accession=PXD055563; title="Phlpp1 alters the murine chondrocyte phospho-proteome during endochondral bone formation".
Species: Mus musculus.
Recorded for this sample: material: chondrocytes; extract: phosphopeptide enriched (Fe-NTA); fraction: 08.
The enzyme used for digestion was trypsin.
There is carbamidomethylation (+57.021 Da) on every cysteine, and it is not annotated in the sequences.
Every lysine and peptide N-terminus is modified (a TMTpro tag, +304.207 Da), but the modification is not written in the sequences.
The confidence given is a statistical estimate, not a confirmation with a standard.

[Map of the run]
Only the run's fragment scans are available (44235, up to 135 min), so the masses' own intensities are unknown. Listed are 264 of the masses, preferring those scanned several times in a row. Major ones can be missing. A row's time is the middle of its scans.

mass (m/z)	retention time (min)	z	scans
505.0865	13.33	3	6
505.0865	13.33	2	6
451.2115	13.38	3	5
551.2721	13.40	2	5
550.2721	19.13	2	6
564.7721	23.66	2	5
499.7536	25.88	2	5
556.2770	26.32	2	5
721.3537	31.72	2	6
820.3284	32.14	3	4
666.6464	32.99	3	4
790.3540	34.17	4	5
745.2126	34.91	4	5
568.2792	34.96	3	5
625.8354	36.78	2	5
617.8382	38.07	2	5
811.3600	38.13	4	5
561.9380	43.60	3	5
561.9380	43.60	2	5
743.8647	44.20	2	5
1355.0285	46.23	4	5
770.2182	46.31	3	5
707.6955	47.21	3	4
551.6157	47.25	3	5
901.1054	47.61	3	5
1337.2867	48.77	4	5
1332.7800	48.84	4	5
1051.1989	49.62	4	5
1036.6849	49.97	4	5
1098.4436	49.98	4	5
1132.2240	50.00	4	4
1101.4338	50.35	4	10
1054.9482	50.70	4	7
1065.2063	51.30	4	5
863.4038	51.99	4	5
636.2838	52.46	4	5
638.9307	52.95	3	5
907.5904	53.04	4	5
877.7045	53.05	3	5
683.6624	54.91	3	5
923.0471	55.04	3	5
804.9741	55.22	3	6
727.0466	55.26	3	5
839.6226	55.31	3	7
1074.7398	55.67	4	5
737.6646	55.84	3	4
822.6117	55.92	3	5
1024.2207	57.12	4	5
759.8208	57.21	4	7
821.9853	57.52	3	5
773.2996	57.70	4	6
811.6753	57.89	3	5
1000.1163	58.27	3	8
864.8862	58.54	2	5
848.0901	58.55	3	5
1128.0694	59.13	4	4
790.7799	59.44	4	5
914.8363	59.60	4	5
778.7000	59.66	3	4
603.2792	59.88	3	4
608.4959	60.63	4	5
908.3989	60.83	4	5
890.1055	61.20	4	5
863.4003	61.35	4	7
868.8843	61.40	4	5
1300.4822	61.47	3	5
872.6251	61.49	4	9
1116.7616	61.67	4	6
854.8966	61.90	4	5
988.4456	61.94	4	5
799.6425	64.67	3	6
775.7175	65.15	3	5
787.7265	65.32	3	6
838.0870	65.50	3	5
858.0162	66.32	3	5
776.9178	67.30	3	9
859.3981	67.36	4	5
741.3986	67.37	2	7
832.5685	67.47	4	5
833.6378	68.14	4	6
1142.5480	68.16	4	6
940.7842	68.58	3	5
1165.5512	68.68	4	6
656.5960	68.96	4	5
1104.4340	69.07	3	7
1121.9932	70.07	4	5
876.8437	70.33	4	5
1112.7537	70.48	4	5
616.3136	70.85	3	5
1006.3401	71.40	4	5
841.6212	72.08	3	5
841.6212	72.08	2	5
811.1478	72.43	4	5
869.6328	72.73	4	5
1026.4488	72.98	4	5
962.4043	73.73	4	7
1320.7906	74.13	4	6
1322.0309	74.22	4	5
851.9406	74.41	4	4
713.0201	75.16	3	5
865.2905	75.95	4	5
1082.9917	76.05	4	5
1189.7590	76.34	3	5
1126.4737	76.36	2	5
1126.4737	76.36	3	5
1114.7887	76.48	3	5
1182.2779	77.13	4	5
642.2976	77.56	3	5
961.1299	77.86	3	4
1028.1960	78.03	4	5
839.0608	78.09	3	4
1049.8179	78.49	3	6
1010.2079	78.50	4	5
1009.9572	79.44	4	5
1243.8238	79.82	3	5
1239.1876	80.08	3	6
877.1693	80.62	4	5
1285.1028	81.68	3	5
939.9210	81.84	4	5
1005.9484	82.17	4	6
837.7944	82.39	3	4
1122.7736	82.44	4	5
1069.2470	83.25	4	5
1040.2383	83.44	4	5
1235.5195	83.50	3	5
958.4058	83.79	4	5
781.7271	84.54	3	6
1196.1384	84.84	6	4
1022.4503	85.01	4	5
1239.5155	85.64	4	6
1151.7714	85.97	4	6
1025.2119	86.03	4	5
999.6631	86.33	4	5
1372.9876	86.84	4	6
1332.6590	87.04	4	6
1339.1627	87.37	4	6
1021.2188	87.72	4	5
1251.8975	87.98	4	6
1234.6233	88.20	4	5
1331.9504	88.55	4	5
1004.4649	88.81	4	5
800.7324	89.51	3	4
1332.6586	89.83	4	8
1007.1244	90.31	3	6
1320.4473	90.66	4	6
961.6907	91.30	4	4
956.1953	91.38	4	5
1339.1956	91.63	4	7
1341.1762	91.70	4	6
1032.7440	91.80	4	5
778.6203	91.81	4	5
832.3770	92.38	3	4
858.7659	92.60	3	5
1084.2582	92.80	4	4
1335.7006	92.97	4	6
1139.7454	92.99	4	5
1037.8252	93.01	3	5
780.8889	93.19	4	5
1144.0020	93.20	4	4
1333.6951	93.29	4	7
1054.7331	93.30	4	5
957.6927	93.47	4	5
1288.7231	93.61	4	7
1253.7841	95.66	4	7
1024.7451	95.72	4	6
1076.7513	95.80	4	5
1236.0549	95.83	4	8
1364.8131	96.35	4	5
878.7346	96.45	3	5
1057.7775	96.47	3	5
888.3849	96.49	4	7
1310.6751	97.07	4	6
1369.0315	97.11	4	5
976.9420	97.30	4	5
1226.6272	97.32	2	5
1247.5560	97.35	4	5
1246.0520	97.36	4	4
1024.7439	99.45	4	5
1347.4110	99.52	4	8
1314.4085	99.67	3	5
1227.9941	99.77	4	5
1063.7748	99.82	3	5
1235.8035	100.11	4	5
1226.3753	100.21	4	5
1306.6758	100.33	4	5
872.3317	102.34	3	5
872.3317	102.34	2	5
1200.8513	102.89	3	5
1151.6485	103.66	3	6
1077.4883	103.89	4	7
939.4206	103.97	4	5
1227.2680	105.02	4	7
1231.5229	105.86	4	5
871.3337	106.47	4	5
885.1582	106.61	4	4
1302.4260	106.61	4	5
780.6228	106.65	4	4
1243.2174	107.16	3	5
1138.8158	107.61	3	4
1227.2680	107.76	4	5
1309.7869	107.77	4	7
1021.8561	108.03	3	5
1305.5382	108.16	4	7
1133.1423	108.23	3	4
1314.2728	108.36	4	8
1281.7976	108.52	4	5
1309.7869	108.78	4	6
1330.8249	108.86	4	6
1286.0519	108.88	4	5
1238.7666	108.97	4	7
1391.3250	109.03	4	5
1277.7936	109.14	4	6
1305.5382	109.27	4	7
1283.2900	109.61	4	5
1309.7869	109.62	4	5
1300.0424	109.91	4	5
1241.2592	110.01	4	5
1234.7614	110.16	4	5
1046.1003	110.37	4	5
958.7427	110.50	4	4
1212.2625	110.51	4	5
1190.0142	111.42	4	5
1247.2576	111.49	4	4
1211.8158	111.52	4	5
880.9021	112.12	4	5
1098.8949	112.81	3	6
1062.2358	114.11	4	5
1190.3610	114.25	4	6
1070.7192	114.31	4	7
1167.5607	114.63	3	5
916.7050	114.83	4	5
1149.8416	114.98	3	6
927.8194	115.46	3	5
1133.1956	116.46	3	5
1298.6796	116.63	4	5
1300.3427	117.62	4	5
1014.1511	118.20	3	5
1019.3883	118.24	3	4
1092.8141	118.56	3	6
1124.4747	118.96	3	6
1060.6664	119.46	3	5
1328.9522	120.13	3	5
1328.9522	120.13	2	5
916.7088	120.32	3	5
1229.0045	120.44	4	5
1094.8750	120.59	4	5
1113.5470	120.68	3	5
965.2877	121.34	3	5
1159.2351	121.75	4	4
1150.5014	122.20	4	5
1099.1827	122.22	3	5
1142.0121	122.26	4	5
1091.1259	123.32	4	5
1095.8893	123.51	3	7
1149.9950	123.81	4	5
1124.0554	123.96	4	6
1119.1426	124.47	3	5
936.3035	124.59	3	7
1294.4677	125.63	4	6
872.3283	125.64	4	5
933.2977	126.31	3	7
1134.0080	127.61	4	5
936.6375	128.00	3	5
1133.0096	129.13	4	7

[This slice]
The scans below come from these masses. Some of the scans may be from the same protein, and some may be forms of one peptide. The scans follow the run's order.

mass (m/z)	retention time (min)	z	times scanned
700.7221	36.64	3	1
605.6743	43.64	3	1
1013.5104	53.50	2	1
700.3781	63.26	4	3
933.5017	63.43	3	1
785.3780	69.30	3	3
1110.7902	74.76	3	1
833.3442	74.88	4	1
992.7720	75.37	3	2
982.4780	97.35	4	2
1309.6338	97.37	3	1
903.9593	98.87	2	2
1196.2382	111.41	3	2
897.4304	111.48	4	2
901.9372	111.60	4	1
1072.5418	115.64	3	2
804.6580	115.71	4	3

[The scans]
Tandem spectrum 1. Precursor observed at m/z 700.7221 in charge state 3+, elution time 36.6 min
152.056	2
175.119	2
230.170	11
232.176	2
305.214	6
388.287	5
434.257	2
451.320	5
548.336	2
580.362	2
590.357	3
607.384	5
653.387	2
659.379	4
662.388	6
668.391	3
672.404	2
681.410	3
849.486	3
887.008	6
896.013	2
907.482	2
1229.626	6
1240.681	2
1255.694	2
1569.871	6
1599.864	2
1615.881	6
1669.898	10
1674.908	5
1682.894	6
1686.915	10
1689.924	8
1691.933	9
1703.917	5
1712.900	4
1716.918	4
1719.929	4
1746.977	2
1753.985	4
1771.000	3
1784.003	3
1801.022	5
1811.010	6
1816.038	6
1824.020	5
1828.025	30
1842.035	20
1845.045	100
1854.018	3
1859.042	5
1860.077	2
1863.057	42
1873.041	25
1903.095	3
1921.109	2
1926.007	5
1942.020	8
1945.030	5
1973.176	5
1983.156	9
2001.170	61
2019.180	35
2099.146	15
Matches:
- ERS(ph)TEKTEK: 0.85
Explained peaks: [(305.214, "whole tag"), (434.257, "b1"), (451.320, "y1"), (580.362, "y2"), (590.357, "b2"), (659.379, "b3-H3PO4"), (672.404, "y6++"), (681.410, "y3")]

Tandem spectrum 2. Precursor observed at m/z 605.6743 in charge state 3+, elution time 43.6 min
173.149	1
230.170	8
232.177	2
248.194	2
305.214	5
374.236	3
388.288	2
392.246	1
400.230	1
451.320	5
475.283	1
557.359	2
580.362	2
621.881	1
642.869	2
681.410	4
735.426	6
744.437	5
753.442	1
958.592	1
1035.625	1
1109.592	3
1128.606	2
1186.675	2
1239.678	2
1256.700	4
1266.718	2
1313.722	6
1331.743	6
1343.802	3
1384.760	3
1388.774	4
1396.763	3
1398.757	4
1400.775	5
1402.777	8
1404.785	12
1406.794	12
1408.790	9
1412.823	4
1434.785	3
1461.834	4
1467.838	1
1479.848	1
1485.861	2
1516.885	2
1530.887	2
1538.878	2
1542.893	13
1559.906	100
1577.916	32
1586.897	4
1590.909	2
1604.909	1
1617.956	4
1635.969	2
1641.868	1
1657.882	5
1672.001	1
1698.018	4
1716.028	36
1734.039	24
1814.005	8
Relative to scan 1, this peptide measures about 285.14 Da lighter. Recurring here: scan 1's y1, y2 and y3.
Matches:
- ST(ph)EKTEK: 0.50
- S(ph)TEKTEK: 0.35
Positional isomers that this scan does not fully resolve.
Explained peaks under the best match: [(305.214, "whole tag"), (392.246, "b1"), (451.320, "y1"), (475.283, "b2-H3PO4"), (557.359, "y4++"), (580.362, "y2"), (621.881, "y5++"), (681.410, "y3"), (1266.718, "b6-H3PO4")]

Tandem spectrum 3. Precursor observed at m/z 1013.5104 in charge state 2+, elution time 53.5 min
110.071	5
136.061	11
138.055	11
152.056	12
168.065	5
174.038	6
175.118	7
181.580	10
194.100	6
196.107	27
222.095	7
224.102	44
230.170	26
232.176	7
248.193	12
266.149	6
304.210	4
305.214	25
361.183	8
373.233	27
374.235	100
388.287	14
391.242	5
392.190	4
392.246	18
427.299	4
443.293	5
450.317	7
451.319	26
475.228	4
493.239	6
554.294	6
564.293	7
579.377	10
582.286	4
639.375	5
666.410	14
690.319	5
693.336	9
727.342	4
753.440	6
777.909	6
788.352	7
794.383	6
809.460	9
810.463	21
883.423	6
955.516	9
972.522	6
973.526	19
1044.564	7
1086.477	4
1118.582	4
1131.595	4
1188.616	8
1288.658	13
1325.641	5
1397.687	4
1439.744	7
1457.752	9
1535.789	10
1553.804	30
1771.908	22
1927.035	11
Matches:
- S(ph)PPATGSAYGSSQK: 0.98
Explained peaks: [(266.149, "internal PPA"), (305.214, "whole tag"), (451.319, "y1"), (579.377, "y2"), (639.375, "b4-H3PO4"), (666.410, "y3"), (753.440, "y4"), (777.909, "y13++"), (810.463, "y5"), (955.516, "b8-H3PO4"), (973.526, "y6"), (1044.564, "y7"), (1118.582, "b9-H3PO4"), (1131.595, "y8"), (1188.616, "y9"), (1439.744, "y12-H2O"), (1457.752, "y12")]

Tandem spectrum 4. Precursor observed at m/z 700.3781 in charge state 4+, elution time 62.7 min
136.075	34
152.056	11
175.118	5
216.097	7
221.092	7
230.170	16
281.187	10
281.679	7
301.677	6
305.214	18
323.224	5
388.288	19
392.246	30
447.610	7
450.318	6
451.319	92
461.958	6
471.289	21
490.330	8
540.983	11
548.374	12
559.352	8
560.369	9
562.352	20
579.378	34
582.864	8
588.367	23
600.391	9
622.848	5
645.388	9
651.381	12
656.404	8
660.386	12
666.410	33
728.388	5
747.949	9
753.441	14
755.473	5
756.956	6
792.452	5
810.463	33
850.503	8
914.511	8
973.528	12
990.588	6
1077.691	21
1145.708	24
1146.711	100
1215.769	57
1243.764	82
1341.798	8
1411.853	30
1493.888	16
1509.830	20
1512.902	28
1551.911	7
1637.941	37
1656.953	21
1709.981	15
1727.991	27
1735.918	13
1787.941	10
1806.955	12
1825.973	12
Compared with scan 3, the neutral mass is about 772.48 Da heavier. The peaks in common include scan 3's y1, y2, y3, y4, y5 and y6.
Matches:
- SPVGKS(ph)PPATGSAYGSSQK: 0.95
Explained peaks: [(136.075, "imm(Y)"), (216.097, "internal SQ"), (221.092, "internal YG"), (281.679, "y2-NH3++"), (305.214, "whole tag"), (392.246, "b1"), (451.319, "y1"), (471.289, "b2-H2O"), (490.330, "internal GK"), (560.369, "a3"), (562.352, "y2-NH3"), (579.378, "y2"), (588.367, "b3"), (622.848, "b6++"), (645.388, "b4"), (666.410, "y3"), (753.441, "y4"), (756.956, "b10-H3PO4++"), (792.452, "y5-H2O"), (810.463, "y5"), (973.528, "y6"), (1077.691, "b5"), (1146.711, "b6-H3PO4"), (1243.764, "b7-H3PO4"), (1411.853, "b9-H3PO4"), (1509.830, "b9"), (1512.902, "b10-H3PO4"), (1656.953, "b12-H3PO4"), (1727.991, "b13-H3PO4"), (1825.973, "b13")]

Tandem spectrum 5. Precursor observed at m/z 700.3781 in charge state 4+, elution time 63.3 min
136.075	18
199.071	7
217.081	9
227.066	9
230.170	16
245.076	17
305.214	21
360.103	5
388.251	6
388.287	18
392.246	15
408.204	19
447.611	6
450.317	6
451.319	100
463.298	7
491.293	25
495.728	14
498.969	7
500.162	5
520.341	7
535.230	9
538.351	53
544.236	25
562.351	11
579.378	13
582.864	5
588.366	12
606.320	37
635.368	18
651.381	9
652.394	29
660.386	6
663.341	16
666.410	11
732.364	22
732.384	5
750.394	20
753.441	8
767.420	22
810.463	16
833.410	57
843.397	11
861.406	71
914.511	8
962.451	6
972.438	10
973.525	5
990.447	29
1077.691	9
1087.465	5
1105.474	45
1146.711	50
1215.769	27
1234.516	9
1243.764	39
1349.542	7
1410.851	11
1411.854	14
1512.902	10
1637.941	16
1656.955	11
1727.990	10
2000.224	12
Same precursor as scan 4. The peaks in common include scan 4's b3, b5, y1, y2, y3, y4, y5 and y6.
Matches:
- SPVGKS(ph)PPATGSAYGSSQK: 0.60
- SPVGKSPPATGS(ph)AYGSSQK: 0.20
- SPVGKSPPAT(ph)GSAYGSSQK: 0.15
Positional isomers that this scan does not fully resolve.
Explained peaks under the best match: [(136.075, "imm(Y)"), (305.214, "whole tag"), (392.246, "b1"), (451.319, "y1"), (562.351, "y2-NH3"), (579.378, "y2"), (588.366, "b3"), (666.410, "y3"), (753.441, "y4"), (810.463, "y5"), (861.406, "y14++"), (973.525, "y6"), (1077.691, "b5"), (1146.711, "b6-H3PO4"), (1243.764, "b7-H3PO4"), (1411.854, "b9-H3PO4"), (1512.902, "b10-H3PO4"), (1656.955, "b12-H3PO4"), (1727.990, "b13-H3PO4")]

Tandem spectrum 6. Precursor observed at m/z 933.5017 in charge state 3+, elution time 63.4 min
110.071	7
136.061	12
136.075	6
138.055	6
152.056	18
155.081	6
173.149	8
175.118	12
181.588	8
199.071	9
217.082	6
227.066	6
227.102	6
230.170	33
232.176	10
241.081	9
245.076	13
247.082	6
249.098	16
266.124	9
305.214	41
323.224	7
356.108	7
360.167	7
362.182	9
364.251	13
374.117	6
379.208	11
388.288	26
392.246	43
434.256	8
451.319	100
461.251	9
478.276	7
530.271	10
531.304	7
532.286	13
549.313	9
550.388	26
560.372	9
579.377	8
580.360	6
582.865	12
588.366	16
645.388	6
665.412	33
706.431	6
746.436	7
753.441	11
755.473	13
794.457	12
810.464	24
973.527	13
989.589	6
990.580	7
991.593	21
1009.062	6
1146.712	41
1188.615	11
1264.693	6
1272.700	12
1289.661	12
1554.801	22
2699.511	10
The same neutral mass as scan 4, at another charge. Shared peaks include that scan's b1, b3, b4, y1, y2, y4, y5 and y6.
Matches:
- SPVGKS(ph)PPATGSAYGSSQK: 0.98
Explained peaks: [(136.075, "imm(Y)"), (305.214, "whole tag"), (364.251, "a1"), (392.246, "b1"), (451.319, "y1"), (560.372, "a3"), (579.377, "y2"), (588.366, "b3"), (645.388, "b4"), (706.431, "b9-H3PO4++"), (753.441, "y4"), (810.464, "y5"), (973.527, "y6"), (1146.712, "b6-H3PO4"), (1188.615, "y9"), (1289.661, "y10"), (1554.801, "y13")]

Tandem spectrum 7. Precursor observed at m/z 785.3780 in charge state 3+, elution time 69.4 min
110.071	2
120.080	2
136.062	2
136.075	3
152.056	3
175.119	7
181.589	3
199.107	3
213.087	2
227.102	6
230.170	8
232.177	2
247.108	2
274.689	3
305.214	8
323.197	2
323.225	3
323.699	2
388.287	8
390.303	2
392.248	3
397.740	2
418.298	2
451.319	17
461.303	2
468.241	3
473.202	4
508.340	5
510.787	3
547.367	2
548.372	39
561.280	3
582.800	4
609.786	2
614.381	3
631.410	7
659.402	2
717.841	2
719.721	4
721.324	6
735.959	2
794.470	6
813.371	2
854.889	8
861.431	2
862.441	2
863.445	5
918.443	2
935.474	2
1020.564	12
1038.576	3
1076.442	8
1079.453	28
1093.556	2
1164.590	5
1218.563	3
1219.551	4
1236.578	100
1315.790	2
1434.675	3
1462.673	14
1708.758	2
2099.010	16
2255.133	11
Matches:
- SREEEWDPEYT(ph)PK: 0.99
Explained peaks: [(136.075, "imm(Y)"), (199.107, "internal PE-CO"), (213.087, "internal DP"), (227.102, "internal PE"), (274.689, "y2++"), (305.214, "whole tag"), (392.248, "b1"), (397.740, "y4-H3PO4++"), (451.319, "y1"), (468.241, "b5++"), (510.787, "y6-H3PO4++"), (548.372, "y2"), (561.280, "b6++"), (609.786, "b7-H2O++"), (631.410, "y3-H3PO4"), (794.470, "y4-H3PO4"), (813.371, "b10++"), (854.889, "b11-H3PO4++"), (918.443, "b5-NH3"), (935.474, "b5"), (1020.564, "y6-H3PO4"), (1218.563, "b7-H2O"), (1219.551, "b7-NH3"), (1236.578, "b7"), (1434.675, "a9"), (1462.673, "b9")]

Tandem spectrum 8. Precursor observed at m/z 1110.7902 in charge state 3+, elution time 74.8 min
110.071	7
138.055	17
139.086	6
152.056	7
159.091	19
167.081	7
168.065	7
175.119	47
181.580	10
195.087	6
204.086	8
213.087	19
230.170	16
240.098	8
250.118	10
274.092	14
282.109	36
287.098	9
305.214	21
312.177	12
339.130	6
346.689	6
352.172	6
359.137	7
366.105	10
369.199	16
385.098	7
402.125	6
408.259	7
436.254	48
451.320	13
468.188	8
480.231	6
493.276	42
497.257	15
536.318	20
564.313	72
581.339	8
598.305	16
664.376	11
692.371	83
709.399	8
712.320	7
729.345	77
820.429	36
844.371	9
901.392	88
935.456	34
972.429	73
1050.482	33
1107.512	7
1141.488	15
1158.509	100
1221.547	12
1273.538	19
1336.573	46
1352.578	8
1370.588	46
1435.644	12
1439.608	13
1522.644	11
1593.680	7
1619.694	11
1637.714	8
Matches:
- MGAQQDDGNDVCPTS(ph)PDWAGDMTQGHR: 0.98
Explained peaks: [(110.071, "imm(H)"), (159.091, "imm(W)"), (175.119, "y1"), (195.087, "internal GH"), (213.087, "internal PD"), (287.098, "internal DGN"), (305.214, "whole tag"), (312.177, "y2"), (352.172, "y3-NH3"), (359.137, "internal CPT"), (366.105, "internal PTS(ph)"), (369.199, "y3"), (402.125, "internal DDGN"), (408.259, "a1"), (436.254, "b1"), (480.231, "y4-NH3"), (493.276, "b2"), (497.257, "y4"), (536.318, "a3"), (564.313, "b3"), (598.305, "y5"), (664.376, "a4"), (692.371, "b4"), (712.320, "y6-NH3"), (729.345, "y6"), (820.429, "b5"), (844.371, "y7"), (901.392, "y8"), (935.456, "b6"), (972.429, "y9"), (1050.482, "b7"), (1107.512, "b8"), (1141.488, "y10-NH3"), (1158.509, "y10"), (1221.547, "b9"), (1273.538, "y11"), (1336.573, "b10"), (1352.578, "y12-H2O"), (1370.588, "y12"), (1435.644, "b11"), (1439.608, "y13-H3PO4"), (1637.714, "y15-H3PO4")]

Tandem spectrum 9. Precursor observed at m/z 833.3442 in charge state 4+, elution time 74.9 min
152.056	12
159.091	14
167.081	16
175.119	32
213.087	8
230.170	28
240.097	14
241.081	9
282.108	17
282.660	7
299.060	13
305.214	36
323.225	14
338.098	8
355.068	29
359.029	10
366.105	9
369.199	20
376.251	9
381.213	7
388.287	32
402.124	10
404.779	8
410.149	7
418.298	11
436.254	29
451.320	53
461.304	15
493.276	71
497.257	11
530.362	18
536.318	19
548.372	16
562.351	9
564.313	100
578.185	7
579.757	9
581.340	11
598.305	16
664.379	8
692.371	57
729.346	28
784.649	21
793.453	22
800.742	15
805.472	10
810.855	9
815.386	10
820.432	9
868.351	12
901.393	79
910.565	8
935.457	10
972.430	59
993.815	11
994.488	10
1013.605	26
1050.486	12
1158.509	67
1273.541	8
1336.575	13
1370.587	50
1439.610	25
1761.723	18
The same neutral mass as scan 8, at another charge and at about the same time. Shared peaks include that scan's y4, y5, y6, y8, y9, y10, y11 and y12.
Matches:
- MGAQQDDGNDVCPTS(ph)PDWAGDMTQGHR: 0.95
Explained peaks: [(159.091, "imm(W)"), (175.119, "y1"), (213.087, "internal PD"), (305.214, "whole tag"), (366.105, "internal PTS(ph)"), (369.199, "y3"), (402.124, "internal DDGN"), (436.254, "b1"), (493.276, "b2"), (497.257, "y4"), (536.318, "a3"), (564.313, "b3"), (578.185, "internal PTS(ph)PD"), (579.757, "y10++"), (598.305, "y5"), (664.379, "a4"), (692.371, "b4"), (729.346, "y6"), (820.432, "b5"), (868.351, "y15++"), (901.393, "y8"), (935.457, "b6"), (972.430, "y9"), (1050.486, "b7"), (1158.509, "y10"), (1273.541, "y11"), (1336.575, "b10"), (1370.587, "y12"), (1439.610, "y13-H3PO4")]

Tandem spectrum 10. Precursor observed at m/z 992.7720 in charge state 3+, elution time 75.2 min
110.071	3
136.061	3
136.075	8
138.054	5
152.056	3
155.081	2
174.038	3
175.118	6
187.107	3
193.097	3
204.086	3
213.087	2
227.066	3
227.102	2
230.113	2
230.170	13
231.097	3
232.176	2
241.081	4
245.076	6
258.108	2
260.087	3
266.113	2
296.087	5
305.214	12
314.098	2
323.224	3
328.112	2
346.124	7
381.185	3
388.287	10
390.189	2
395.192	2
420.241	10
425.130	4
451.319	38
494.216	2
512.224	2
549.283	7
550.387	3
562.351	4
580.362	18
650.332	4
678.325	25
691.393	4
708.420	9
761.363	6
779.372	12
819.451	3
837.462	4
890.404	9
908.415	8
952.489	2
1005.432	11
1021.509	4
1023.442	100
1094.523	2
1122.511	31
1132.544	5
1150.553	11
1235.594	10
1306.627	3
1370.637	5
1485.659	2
Matches:
- DEETEDVLAS(ph)N(deam)GYESDEQEK: 0.80
- DEETEDVLASNGYES(ph)DEQEK with an M+1 precursor: 0.10
Explained peaks under the best match: [(136.075, "imm(Y)"), (213.087, "internal ET-H2O"), (227.066, "internal ED-H2O"), (230.113, "internal EQ-CO"), (231.097, "internal ET"), (245.076, "internal ED"), (258.108, "internal EQ"), (305.214, "whole tag"), (328.112, "internal TED-H2O"), (346.124, "internal TED"), (420.241, "b1"), (451.319, "y1"), (549.283, "b2"), (562.351, "y2-H2O"), (580.362, "y2"), (650.332, "a3"), (678.325, "b3"), (691.393, "y3-NH3"), (708.420, "y3"), (761.363, "b4-H2O"), (779.372, "b4"), (819.451, "y4-H2O"), (837.462, "y4"), (890.404, "b5-H2O"), (908.415, "b5"), (952.489, "y5"), (1005.432, "b6-H2O"), (1021.509, "y6-H2O"), (1023.442, "b6"), (1094.523, "a7"), (1122.511, "b7"), (1150.553, "y7-H2O"), (1235.594, "b8"), (1306.627, "b9"), (1370.637, "y9-H2O"), (1485.659, "y10-H2O")]

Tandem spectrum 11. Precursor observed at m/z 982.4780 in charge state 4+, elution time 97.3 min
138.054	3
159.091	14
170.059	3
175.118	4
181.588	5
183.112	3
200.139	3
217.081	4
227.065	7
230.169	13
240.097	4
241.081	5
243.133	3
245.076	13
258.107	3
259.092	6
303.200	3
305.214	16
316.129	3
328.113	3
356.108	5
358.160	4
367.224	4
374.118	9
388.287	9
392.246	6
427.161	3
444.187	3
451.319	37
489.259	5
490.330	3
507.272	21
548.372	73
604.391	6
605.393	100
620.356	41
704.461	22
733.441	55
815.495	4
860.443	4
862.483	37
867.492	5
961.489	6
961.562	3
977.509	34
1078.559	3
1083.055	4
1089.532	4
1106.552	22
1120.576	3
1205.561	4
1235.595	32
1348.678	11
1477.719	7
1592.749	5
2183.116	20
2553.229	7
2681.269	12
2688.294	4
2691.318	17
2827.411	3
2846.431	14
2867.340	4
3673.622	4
Matches:
- SDLIEDEELEDTGKGS(ph)EDEWEQVGPK: 0.75
- SDLIEDEELEDT(ph)GKGSEDEWEQVGPK: 0.25
Positional isomers that this scan does not fully resolve.
Explained peaks under the best match: [(159.091, "imm(W)"), (217.081, "internal DT"), (227.065, "internal ED-H2O"), (240.097, "internal EQ-H2O"), (241.081, "internal EE-H2O"), (243.133, "internal IE"), (245.076, "internal ED"), (258.107, "internal EQ"), (259.092, "internal EE"), (303.200, "y3++"), (305.214, "whole tag"), (316.129, "internal EW"), (356.108, "internal EDE-H2O"), (358.160, "internal IED"), (374.118, "internal EDE"), (392.246, "b1"), (444.187, "internal WEQ"), (451.319, "y1"), (489.259, "b2-H2O"), (490.330, "internal GK"), (507.272, "b2"), (548.372, "y2"), (605.393, "y3"), (620.356, "b3"), (704.461, "y4"), (733.441, "b4"), (815.495, "y5-NH3"), (862.483, "b5"), (961.562, "y6"), (977.509, "b6"), (1078.559, "a7"), (1083.055, "b14-H2O++"), (1106.552, "b7"), (1120.576, "b15++"), (1235.595, "b8"), (1348.678, "b9"), (1477.719, "b10"), (1592.749, "b11"), (2183.116, "b14"), (2553.229, "b18-H3PO4")]

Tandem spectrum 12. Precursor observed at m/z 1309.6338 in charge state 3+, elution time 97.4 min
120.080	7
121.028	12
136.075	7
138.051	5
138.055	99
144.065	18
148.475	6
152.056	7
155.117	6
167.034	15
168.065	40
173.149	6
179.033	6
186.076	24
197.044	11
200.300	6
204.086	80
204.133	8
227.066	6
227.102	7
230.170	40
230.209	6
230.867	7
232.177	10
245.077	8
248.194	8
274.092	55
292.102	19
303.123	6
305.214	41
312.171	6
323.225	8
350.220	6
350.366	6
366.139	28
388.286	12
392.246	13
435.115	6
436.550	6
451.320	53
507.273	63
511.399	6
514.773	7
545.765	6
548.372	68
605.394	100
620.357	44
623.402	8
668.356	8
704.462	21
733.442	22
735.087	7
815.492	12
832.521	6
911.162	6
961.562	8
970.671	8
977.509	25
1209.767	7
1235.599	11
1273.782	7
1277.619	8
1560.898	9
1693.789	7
Matches:
- SDLIEDEELEDTGKGS(ph)EDEWEQVGPK: 0.85
- SDLIEDEELEDT(ph)GKGSEDEWEQVGPK: 0.15
Positional isomers that this scan does not fully resolve.
Explained peaks under the best match: [(305.214, "whole tag"), (392.246, "b1"), (451.320, "y1"), (507.273, "b2"), (548.372, "y2"), (605.394, "y3"), (620.357, "b3"), (704.462, "y4"), (733.442, "b4"), (815.492, "y5-NH3"), (832.521, "y5"), (961.562, "y6"), (977.509, "b6"), (1235.599, "b8"), (1693.789, "b12")]

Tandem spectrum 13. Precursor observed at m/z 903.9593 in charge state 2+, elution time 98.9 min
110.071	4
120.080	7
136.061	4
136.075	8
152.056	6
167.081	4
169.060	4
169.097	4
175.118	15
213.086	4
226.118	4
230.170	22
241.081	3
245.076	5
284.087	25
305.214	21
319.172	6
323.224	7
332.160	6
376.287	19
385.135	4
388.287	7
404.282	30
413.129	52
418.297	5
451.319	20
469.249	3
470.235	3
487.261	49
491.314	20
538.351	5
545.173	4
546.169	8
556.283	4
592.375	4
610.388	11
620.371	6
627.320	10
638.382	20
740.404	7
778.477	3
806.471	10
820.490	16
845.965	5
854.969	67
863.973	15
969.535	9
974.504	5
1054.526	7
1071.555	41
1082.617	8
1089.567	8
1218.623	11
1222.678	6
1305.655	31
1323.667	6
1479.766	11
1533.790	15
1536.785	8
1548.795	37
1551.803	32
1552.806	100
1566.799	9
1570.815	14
Matches:
- VSFPAYLAS(ph)PAGSR: 0.99
Explained peaks: [(120.080, "imm(F)"), (136.075, "imm(Y)"), (169.097, "internal PA"), (175.118, "y1"), (226.118, "internal PAG"), (305.214, "whole tag"), (319.172, "y3"), (332.160, "internal SFP"), (376.287, "a1"), (404.282, "b1"), (469.249, "y5-H2O"), (470.235, "y5-NH3"), (487.261, "y5"), (491.314, "b2"), (556.283, "y6-H3PO4"), (610.388, "a3"), (620.371, "b3-H2O"), (627.320, "y7-H3PO4"), (638.382, "b3"), (740.404, "y8-H3PO4"), (778.477, "a5"), (806.471, "b5"), (854.969, "precursor-H3PO4++"), (969.535, "b6"), (974.504, "y10-H3PO4"), (1071.555, "y11-H3PO4"), (1082.617, "b7"), (1218.623, "y12-H3PO4"), (1222.678, "b9-H3PO4"), (1305.655, "y13-H3PO4")]

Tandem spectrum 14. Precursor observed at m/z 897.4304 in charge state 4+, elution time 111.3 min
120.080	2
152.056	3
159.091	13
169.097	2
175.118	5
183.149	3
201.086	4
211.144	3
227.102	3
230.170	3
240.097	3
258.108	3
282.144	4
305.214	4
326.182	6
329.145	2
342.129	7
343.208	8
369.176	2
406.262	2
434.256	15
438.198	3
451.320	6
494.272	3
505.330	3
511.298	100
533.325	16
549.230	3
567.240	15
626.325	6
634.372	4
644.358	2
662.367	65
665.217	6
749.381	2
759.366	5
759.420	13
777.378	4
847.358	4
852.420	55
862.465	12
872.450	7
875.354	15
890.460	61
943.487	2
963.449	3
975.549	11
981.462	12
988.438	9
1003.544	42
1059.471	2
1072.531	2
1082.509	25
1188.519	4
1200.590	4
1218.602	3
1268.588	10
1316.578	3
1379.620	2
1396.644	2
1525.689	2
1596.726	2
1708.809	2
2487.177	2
Matches:
- EVEPMLPPSSS(ph)EPILAEQWTEPEDPAPAR: 0.35
- EVEPMLPPSS(ph)SEPILAEQWTEPEDPAPAR: 0.30
- EVEPMLPPS(ph)SSEPILAEQWTEPEDPAPAR: 0.30
Positional isomers that this scan does not fully resolve.
Explained peaks under the best match: [(159.091, "imm(W)"), (169.097, "internal PA"), (175.118, "y1"), (183.149, "internal LP-CO"), (201.086, "internal AE"), (211.144, "internal LP"), (227.102, "internal EP"), (240.097, "internal EQ-H2O"), (258.108, "internal EQ"), (282.144, "internal PPS"), (305.214, "whole tag"), (326.182, "y3-NH3"), (329.145, "internal AEQ"), (342.129, "internal PED"), (343.208, "y3"), (369.176, "internal PPSS"), (406.262, "a1"), (434.256, "b1"), (494.272, "y5-NH3"), (505.330, "a2"), (511.298, "y5"), (533.325, "b2"), (626.325, "y6"), (634.372, "a3"), (644.358, "b3-H2O"), (662.367, "b3"), (665.217, "internal PPSSS(ph)E"), (759.420, "b4"), (852.420, "y8"), (862.465, "a5"), (872.450, "b5-H2O"), (890.460, "b5"), (963.449, "y9-H2O"), (975.549, "a6"), (981.462, "y9"), (1003.544, "b6"), (1082.509, "y10"), (1268.588, "y11"), (1379.620, "y12-NH3"), (1396.644, "y12"), (1525.689, "y13"), (1596.726, "y14"), (2487.177, "b19-H2O")]

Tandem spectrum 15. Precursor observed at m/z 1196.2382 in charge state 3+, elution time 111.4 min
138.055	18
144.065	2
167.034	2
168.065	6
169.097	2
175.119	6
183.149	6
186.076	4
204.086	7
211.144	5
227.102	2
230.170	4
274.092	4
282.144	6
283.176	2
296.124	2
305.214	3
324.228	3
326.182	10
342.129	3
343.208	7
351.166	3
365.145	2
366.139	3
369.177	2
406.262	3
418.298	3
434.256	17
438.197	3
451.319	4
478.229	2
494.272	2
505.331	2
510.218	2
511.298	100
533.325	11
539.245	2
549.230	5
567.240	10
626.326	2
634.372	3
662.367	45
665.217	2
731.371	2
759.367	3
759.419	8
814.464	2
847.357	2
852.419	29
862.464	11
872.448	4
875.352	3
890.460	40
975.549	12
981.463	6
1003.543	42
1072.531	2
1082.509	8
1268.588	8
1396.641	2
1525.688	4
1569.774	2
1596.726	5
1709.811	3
Matches:
- EVEPMLPPSSS(ph)EPILAEQWTEPEDPAPAR: 0.35
- EVEPMLPPS(ph)SSEPILAEQWTEPEDPAPAR: 0.30
- EVEPMLPPSS(ph)SEPILAEQWTEPEDPAPAR: 0.30
Positional isomers that this scan does not fully resolve.
Explained peaks under the best match: [(169.097, "internal PA"), (175.119, "y1"), (183.149, "internal LP-CO"), (211.144, "internal LP"), (227.102, "internal EP"), (282.144, "internal PPS"), (305.214, "whole tag"), (324.228, "internal PIL"), (326.182, "y3-NH3"), (342.129, "internal PED"), (343.208, "y3"), (369.177, "internal PPSS"), (406.262, "a1"), (434.256, "b1"), (494.272, "y5-NH3"), (505.331, "a2"), (510.218, "internal PEDPA"), (511.298, "y5"), (533.325, "b2"), (626.326, "y6"), (634.372, "a3"), (662.367, "b3"), (665.217, "internal PPSSS(ph)E"), (759.419, "b4"), (852.419, "y8"), (862.464, "a5"), (872.448, "b5-H2O"), (890.460, "b5"), (975.549, "a6"), (981.463, "y9"), (1003.543, "b6"), (1082.509, "y10"), (1268.588, "y11"), (1396.641, "y12"), (1525.688, "y13"), (1569.774, "b12-H3PO4"), (1596.726, "y14"), (1709.811, "y15")]

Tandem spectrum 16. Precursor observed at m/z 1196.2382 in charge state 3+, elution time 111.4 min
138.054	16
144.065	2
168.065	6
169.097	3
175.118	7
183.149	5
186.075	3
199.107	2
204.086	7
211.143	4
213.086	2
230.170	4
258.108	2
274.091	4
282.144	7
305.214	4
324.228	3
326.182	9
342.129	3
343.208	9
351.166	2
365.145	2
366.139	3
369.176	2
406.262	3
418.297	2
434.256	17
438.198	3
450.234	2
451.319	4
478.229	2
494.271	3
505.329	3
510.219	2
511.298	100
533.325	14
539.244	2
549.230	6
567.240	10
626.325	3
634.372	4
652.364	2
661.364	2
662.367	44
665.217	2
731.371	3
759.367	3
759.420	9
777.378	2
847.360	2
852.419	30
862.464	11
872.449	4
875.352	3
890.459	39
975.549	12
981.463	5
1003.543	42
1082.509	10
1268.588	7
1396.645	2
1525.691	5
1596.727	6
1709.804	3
Matches:
- EVEPMLPPSSS(ph)EPILAEQWTEPEDPAPAR: 0.35
- EVEPMLPPS(ph)SSEPILAEQWTEPEDPAPAR: 0.30
- EVEPMLPPSS(ph)SEPILAEQWTEPEDPAPAR: 0.30
Positional isomers that this scan does not fully resolve.
Explained peaks under the best match: [(169.097, "internal PA"), (175.118, "y1"), (183.149, "internal LP-CO"), (211.143, "internal LP"), (213.086, "internal DP"), (258.108, "internal EQ"), (282.144, "internal PPS"), (305.214, "whole tag"), (324.228, "internal PIL"), (326.182, "y3-NH3"), (342.129, "internal PED"), (343.208, "y3"), (369.176, "internal PPSS"), (406.262, "a1"), (434.256, "b1"), (494.271, "y5-NH3"), (505.329, "a2"), (510.219, "internal PEDPA"), (511.298, "y5"), (533.325, "b2"), (626.325, "y6"), (634.372, "a3"), (652.364, "internal PILAEQ"), (662.367, "b3"), (665.217, "internal PPSSS(ph)E"), (759.420, "b4"), (852.419, "y8"), (862.464, "a5"), (872.449, "b5-H2O"), (890.459, "b5"), (975.549, "a6"), (981.463, "y9"), (1003.543, "b6"), (1082.509, "y10"), (1268.588, "y11"), (1396.645, "y12"), (1525.691, "y13"), (1596.727, "y14"), (1709.804, "y15")]

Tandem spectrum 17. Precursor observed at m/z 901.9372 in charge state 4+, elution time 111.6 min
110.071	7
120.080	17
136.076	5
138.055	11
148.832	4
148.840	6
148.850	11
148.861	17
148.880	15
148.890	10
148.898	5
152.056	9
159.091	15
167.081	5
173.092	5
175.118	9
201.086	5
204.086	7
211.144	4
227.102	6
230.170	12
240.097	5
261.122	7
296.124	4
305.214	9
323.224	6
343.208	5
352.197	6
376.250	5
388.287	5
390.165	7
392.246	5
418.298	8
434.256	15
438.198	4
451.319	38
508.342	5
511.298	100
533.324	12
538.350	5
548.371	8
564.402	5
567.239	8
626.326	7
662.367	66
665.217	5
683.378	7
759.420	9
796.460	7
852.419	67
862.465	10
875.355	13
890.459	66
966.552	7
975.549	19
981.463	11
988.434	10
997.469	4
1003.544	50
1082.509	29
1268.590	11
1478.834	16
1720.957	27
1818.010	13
Matches:
- EVEPMLP(ox)PS(ph)SSEPILAEQWTEPEDPAPAR with an M+2 precursor: 0.30
- EVEPMLPP(ox)S(ph)SSEPILAEQWTEPEDPAPAR with an M+2 precursor: 0.30
- EVEPMLPPS(ph)SSEP(ox)ILAEQWTEPEDPAPAR with an M+2 precursor: 0.30
Positional isomers that this scan does not fully resolve.
Explained peaks under the best match: [(159.091, "imm(W)"), (173.092, "internal AE-CO"), (175.118, "y1"), (201.086, "internal AE"), (211.144, "internal PI"), (227.102, "internal EP"), (305.214, "whole tag"), (343.208, "y3"), (434.256, "b1"), (511.298, "y5"), (533.324, "b2"), (626.326, "y6"), (662.367, "b3"), (665.217, "internal PS(ph)SSEP"), (759.420, "b4"), (852.419, "y8"), (862.465, "a5"), (890.459, "b5"), (975.549, "a6"), (981.463, "y9"), (1003.544, "b6"), (1082.509, "y10"), (1268.590, "y11")]

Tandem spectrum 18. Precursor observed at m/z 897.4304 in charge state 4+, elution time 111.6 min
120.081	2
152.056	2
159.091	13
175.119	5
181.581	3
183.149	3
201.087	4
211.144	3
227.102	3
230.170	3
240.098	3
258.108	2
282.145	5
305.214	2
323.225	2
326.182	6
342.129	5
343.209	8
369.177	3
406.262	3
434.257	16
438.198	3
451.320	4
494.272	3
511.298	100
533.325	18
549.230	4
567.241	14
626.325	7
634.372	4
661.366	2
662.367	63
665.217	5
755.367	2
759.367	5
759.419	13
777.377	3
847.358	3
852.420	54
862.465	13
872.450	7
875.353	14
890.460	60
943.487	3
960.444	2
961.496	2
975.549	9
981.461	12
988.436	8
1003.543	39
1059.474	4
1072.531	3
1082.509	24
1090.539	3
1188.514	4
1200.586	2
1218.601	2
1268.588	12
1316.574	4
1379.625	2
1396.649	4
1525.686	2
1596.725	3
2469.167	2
Matches:
- EVEPMLPPSSS(ph)EPILAEQWTEPEDPAPAR: 0.35
- EVEPMLPPSS(ph)SEPILAEQWTEPEDPAPAR: 0.30
- EVEPMLPPS(ph)SSEPILAEQWTEPEDPAPAR: 0.30
Positional isomers that this scan does not fully resolve.
Explained peaks under the best match: [(159.091, "imm(W)"), (175.119, "y1"), (183.149, "internal LP-CO"), (201.087, "internal AE"), (211.144, "internal LP"), (227.102, "internal EP"), (240.098, "internal EQ-H2O"), (258.108, "internal EQ"), (282.145, "internal PPS"), (305.214, "whole tag"), (326.182, "y3-NH3"), (342.129, "internal PED"), (343.209, "y3"), (369.177, "internal PPSS"), (406.262, "a1"), (434.257, "b1"), (494.272, "y5-NH3"), (511.298, "y5"), (533.325, "b2"), (626.325, "y6"), (634.372, "a3"), (662.367, "b3"), (665.217, "internal PPSSS(ph)E"), (755.367, "y7"), (759.419, "b4"), (852.420, "y8"), (862.465, "a5"), (872.450, "b5-H2O"), (890.460, "b5"), (975.549, "a6"), (981.461, "y9"), (1003.543, "b6"), (1082.509, "y10"), (1268.588, "y11"), (1379.625, "y12-NH3"), (1396.649, "y12"), (1525.686, "y13"), (1596.725, "y14")]

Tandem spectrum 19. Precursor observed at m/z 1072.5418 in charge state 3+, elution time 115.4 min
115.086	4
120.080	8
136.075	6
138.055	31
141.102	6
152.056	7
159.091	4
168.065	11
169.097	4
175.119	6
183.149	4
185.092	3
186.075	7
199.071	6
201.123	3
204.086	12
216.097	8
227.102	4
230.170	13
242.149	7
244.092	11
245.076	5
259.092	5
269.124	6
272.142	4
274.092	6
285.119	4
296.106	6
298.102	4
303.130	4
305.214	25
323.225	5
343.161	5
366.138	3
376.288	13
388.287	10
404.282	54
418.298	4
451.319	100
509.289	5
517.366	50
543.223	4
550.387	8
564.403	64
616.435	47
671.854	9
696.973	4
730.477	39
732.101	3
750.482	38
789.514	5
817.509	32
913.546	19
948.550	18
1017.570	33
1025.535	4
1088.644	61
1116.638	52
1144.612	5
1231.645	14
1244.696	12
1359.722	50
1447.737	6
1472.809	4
Matches:
- VIVNSMS(ph)VQDLQASQSACYWLK: 0.98
Explained peaks: [(136.075, "imm(Y)"), (159.091, "imm(W)"), (216.097, "internal SQ"), (242.149, "internal LQ"), (244.092, "internal QD"), (285.119, "internal SQS-H2O"), (303.130, "internal SQS"), (305.214, "whole tag"), (343.161, "internal VQD"), (376.288, "a1"), (404.282, "b1"), (451.319, "y1"), (517.366, "b2"), (564.403, "y2"), (616.435, "b3"), (730.477, "b4"), (750.482, "y3"), (789.514, "a5"), (817.509, "b5"), (913.546, "y4"), (948.550, "b6"), (1017.570, "b7-H3PO4"), (1116.638, "b8-H3PO4"), (1144.612, "y6"), (1231.645, "y7"), (1244.696, "b9-H3PO4"), (1472.809, "b11-H3PO4")]

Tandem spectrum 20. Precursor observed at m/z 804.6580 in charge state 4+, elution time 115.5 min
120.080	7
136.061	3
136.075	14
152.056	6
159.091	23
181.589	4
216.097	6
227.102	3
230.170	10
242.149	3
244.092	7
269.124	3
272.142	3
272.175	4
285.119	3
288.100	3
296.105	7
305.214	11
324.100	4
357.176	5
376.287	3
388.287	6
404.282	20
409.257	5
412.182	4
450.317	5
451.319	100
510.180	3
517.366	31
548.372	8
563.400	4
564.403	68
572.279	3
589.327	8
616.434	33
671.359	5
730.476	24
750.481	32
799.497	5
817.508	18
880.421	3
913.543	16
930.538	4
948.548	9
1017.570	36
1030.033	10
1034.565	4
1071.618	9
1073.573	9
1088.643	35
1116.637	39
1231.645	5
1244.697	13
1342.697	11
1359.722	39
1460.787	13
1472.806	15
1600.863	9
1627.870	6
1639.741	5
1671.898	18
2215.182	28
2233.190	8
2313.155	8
Same neutral mass as scan 19, in a different charge state and at about the same time. Shared peaks include scan 19's b4, b5, b6, y1, y2, y3, y4 and y7.
Matches:
- VIVNSMS(ph)VQDLQASQSACYWLK: 0.99
Explained peaks: [(136.075, "imm(Y)"), (159.091, "imm(W)"), (216.097, "internal SQ"), (242.149, "internal LQ"), (244.092, "internal QD"), (296.105, "internal CY-CO"), (305.214, "whole tag"), (324.100, "internal CY"), (357.176, "internal QDL"), (376.287, "a1"), (404.282, "b1"), (451.319, "y1"), (510.180, "internal CYW"), (517.366, "b2"), (564.403, "y2"), (616.434, "b3"), (730.476, "b4"), (750.481, "y3"), (799.497, "b5-H2O"), (817.508, "b5"), (913.543, "y4"), (930.538, "b6-H2O"), (948.548, "b6"), (1017.570, "b7-H3PO4"), (1073.573, "y5"), (1116.637, "b8-H3PO4"), (1231.645, "y7"), (1244.697, "b9-H3PO4"), (1472.806, "b11-H3PO4"), (1600.863, "b12-H3PO4"), (1671.898, "b13-H3PO4")]

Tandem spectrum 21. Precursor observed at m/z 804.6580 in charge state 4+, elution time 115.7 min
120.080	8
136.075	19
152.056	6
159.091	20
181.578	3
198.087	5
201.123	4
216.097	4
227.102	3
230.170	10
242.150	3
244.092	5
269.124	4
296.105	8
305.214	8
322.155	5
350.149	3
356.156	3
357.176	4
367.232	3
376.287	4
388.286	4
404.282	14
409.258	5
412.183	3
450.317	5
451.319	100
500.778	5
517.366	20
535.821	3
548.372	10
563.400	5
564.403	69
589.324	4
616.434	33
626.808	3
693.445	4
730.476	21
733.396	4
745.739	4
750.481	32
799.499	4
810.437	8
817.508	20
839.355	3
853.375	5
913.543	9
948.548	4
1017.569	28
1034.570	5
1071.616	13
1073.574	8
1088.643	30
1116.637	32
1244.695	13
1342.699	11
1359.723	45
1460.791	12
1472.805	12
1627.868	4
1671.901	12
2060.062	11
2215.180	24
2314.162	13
Same precursor as scan 20 and at about the same time. Recurring here: that scan's b4, b5, b6, y1, y2, y3, y4 and y5.
Matches:
- VIVNSMS(ph)VQDLQASQSACYWLK: 0.98
Explained peaks: [(136.075, "imm(Y)"), (159.091, "imm(W)"), (198.087, "internal SQ-H2O"), (216.097, "internal SQ"), (242.150, "internal LQ"), (244.092, "internal QD"), (305.214, "whole tag"), (322.155, "internal YW-CO"), (350.149, "internal YW"), (357.176, "internal QDL"), (367.232, "y3-NH3++"), (376.287, "a1"), (404.282, "b1"), (451.319, "y1"), (517.366, "b2"), (564.403, "y2"), (616.434, "b3"), (730.476, "b4"), (750.481, "y3"), (799.499, "b5-H2O"), (817.508, "b5"), (913.543, "y4"), (948.548, "b6"), (1017.569, "b7-H3PO4"), (1073.574, "y5"), (1116.637, "b8-H3PO4"), (1244.695, "b9-H3PO4"), (1472.805, "b11-H3PO4"), (1671.901, "b13-H3PO4")]

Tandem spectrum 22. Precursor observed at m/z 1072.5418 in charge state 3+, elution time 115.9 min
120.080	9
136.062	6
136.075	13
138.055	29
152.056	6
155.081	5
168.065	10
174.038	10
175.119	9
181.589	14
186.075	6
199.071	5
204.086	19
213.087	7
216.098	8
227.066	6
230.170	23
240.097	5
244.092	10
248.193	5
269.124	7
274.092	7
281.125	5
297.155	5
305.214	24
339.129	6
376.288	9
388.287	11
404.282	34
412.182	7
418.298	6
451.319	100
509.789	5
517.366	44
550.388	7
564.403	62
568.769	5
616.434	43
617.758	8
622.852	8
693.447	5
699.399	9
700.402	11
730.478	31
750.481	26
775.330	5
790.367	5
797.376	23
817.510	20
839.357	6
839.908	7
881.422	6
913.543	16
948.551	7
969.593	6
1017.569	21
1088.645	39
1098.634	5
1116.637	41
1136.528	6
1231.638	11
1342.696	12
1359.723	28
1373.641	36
The same precursor as scan 19. Shared peaks include scan 19's b4, b5, b6, y1, y2, y3, y4 and y7.
Matches:
- VIVNSMS(ph)VQDLQASQSACYWLK: 0.95
Explained peaks: [(136.075, "imm(Y)"), (216.098, "internal SQ"), (244.092, "internal QD"), (305.214, "whole tag"), (376.288, "a1"), (404.282, "b1"), (451.319, "y1"), (517.366, "b2"), (564.403, "y2"), (616.434, "b3"), (730.478, "b4"), (750.481, "y3"), (817.510, "b5"), (913.543, "y4"), (948.551, "b6"), (1017.569, "b7-H3PO4"), (1116.637, "b8-H3PO4"), (1231.638, "y7")]

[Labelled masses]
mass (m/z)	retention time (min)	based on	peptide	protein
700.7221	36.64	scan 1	ERS(ph)TEKTEK	Thrap3
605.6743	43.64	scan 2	ST(ph)EKTEK (site uncertain)	Thrap3
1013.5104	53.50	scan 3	S(ph)PPATGSAYGSSQK	Thrap3
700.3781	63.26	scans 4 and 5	SPVGKS(ph)PPATGSAYGSSQK	Thrap3
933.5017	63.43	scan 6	SPVGKS(ph)PPATGSAYGSSQK	Thrap3
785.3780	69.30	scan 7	SREEEWDPEYT(ph)PK	Thrap3
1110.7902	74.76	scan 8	MGAQQDDGNDVCPTS(ph)PDWAGDMTQGHR	Arhgef17
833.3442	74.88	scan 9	MGAQQDDGNDVCPTS(ph)PDWAGDMTQGHR	Arhgef17
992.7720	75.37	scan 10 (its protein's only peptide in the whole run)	DEETEDVLAS(ph)N(deam)GYESDEQEK (modification uncertain)	Vps50 (rests on one peptide)
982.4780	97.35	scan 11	SDLIEDEELEDTGKGS(ph)EDEWEQVGPK (site uncertain)	Usp10
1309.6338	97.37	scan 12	SDLIEDEELEDTGKGS(ph)EDEWEQVGPK (site uncertain)	Usp10
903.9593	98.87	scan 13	VSFPAYLAS(ph)PAGSR	Arhgef17
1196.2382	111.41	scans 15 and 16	EVEPMLPPSSS(ph)EPILAEQWTEPEDPAPAR (site uncertain)	Arhgef17
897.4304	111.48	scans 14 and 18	EVEPMLPPSSS(ph)EPILAEQWTEPEDPAPAR (site uncertain)	Arhgef17
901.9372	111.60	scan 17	EVEPMLP(ox)PS(ph)SSEPILAEQWTEPEDPAPAR with an M+2 precursor (site uncertain)	Arhgef17
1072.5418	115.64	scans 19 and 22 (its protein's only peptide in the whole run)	VIVNSMS(ph)VQDLQASQSACYWLK	Slc39a14 (rests on one peptide)
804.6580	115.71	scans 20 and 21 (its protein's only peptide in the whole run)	VIVNSMS(ph)VQDLQASQSACYWLK	Slc39a14 (rests on one peptide)

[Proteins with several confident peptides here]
- Scans 1, 2, 3, 4, 5, 6 and 7: 5 peptides of Thyroid hormone receptor-associated protein 3 (Thrap3, Q569Z6). These scans cover residues 315-333, 748-756 and 860-872 of its 951 residues.
- Scans 8, 9, 13, 14, 15, 16, 17 and 18: 3 peptides of Rho guanine nucleotide exchange factor 17 (Arhgef17, Q80U35). These scans cover residues 369-382, 597-623 and 845-873 of its 2057 residues.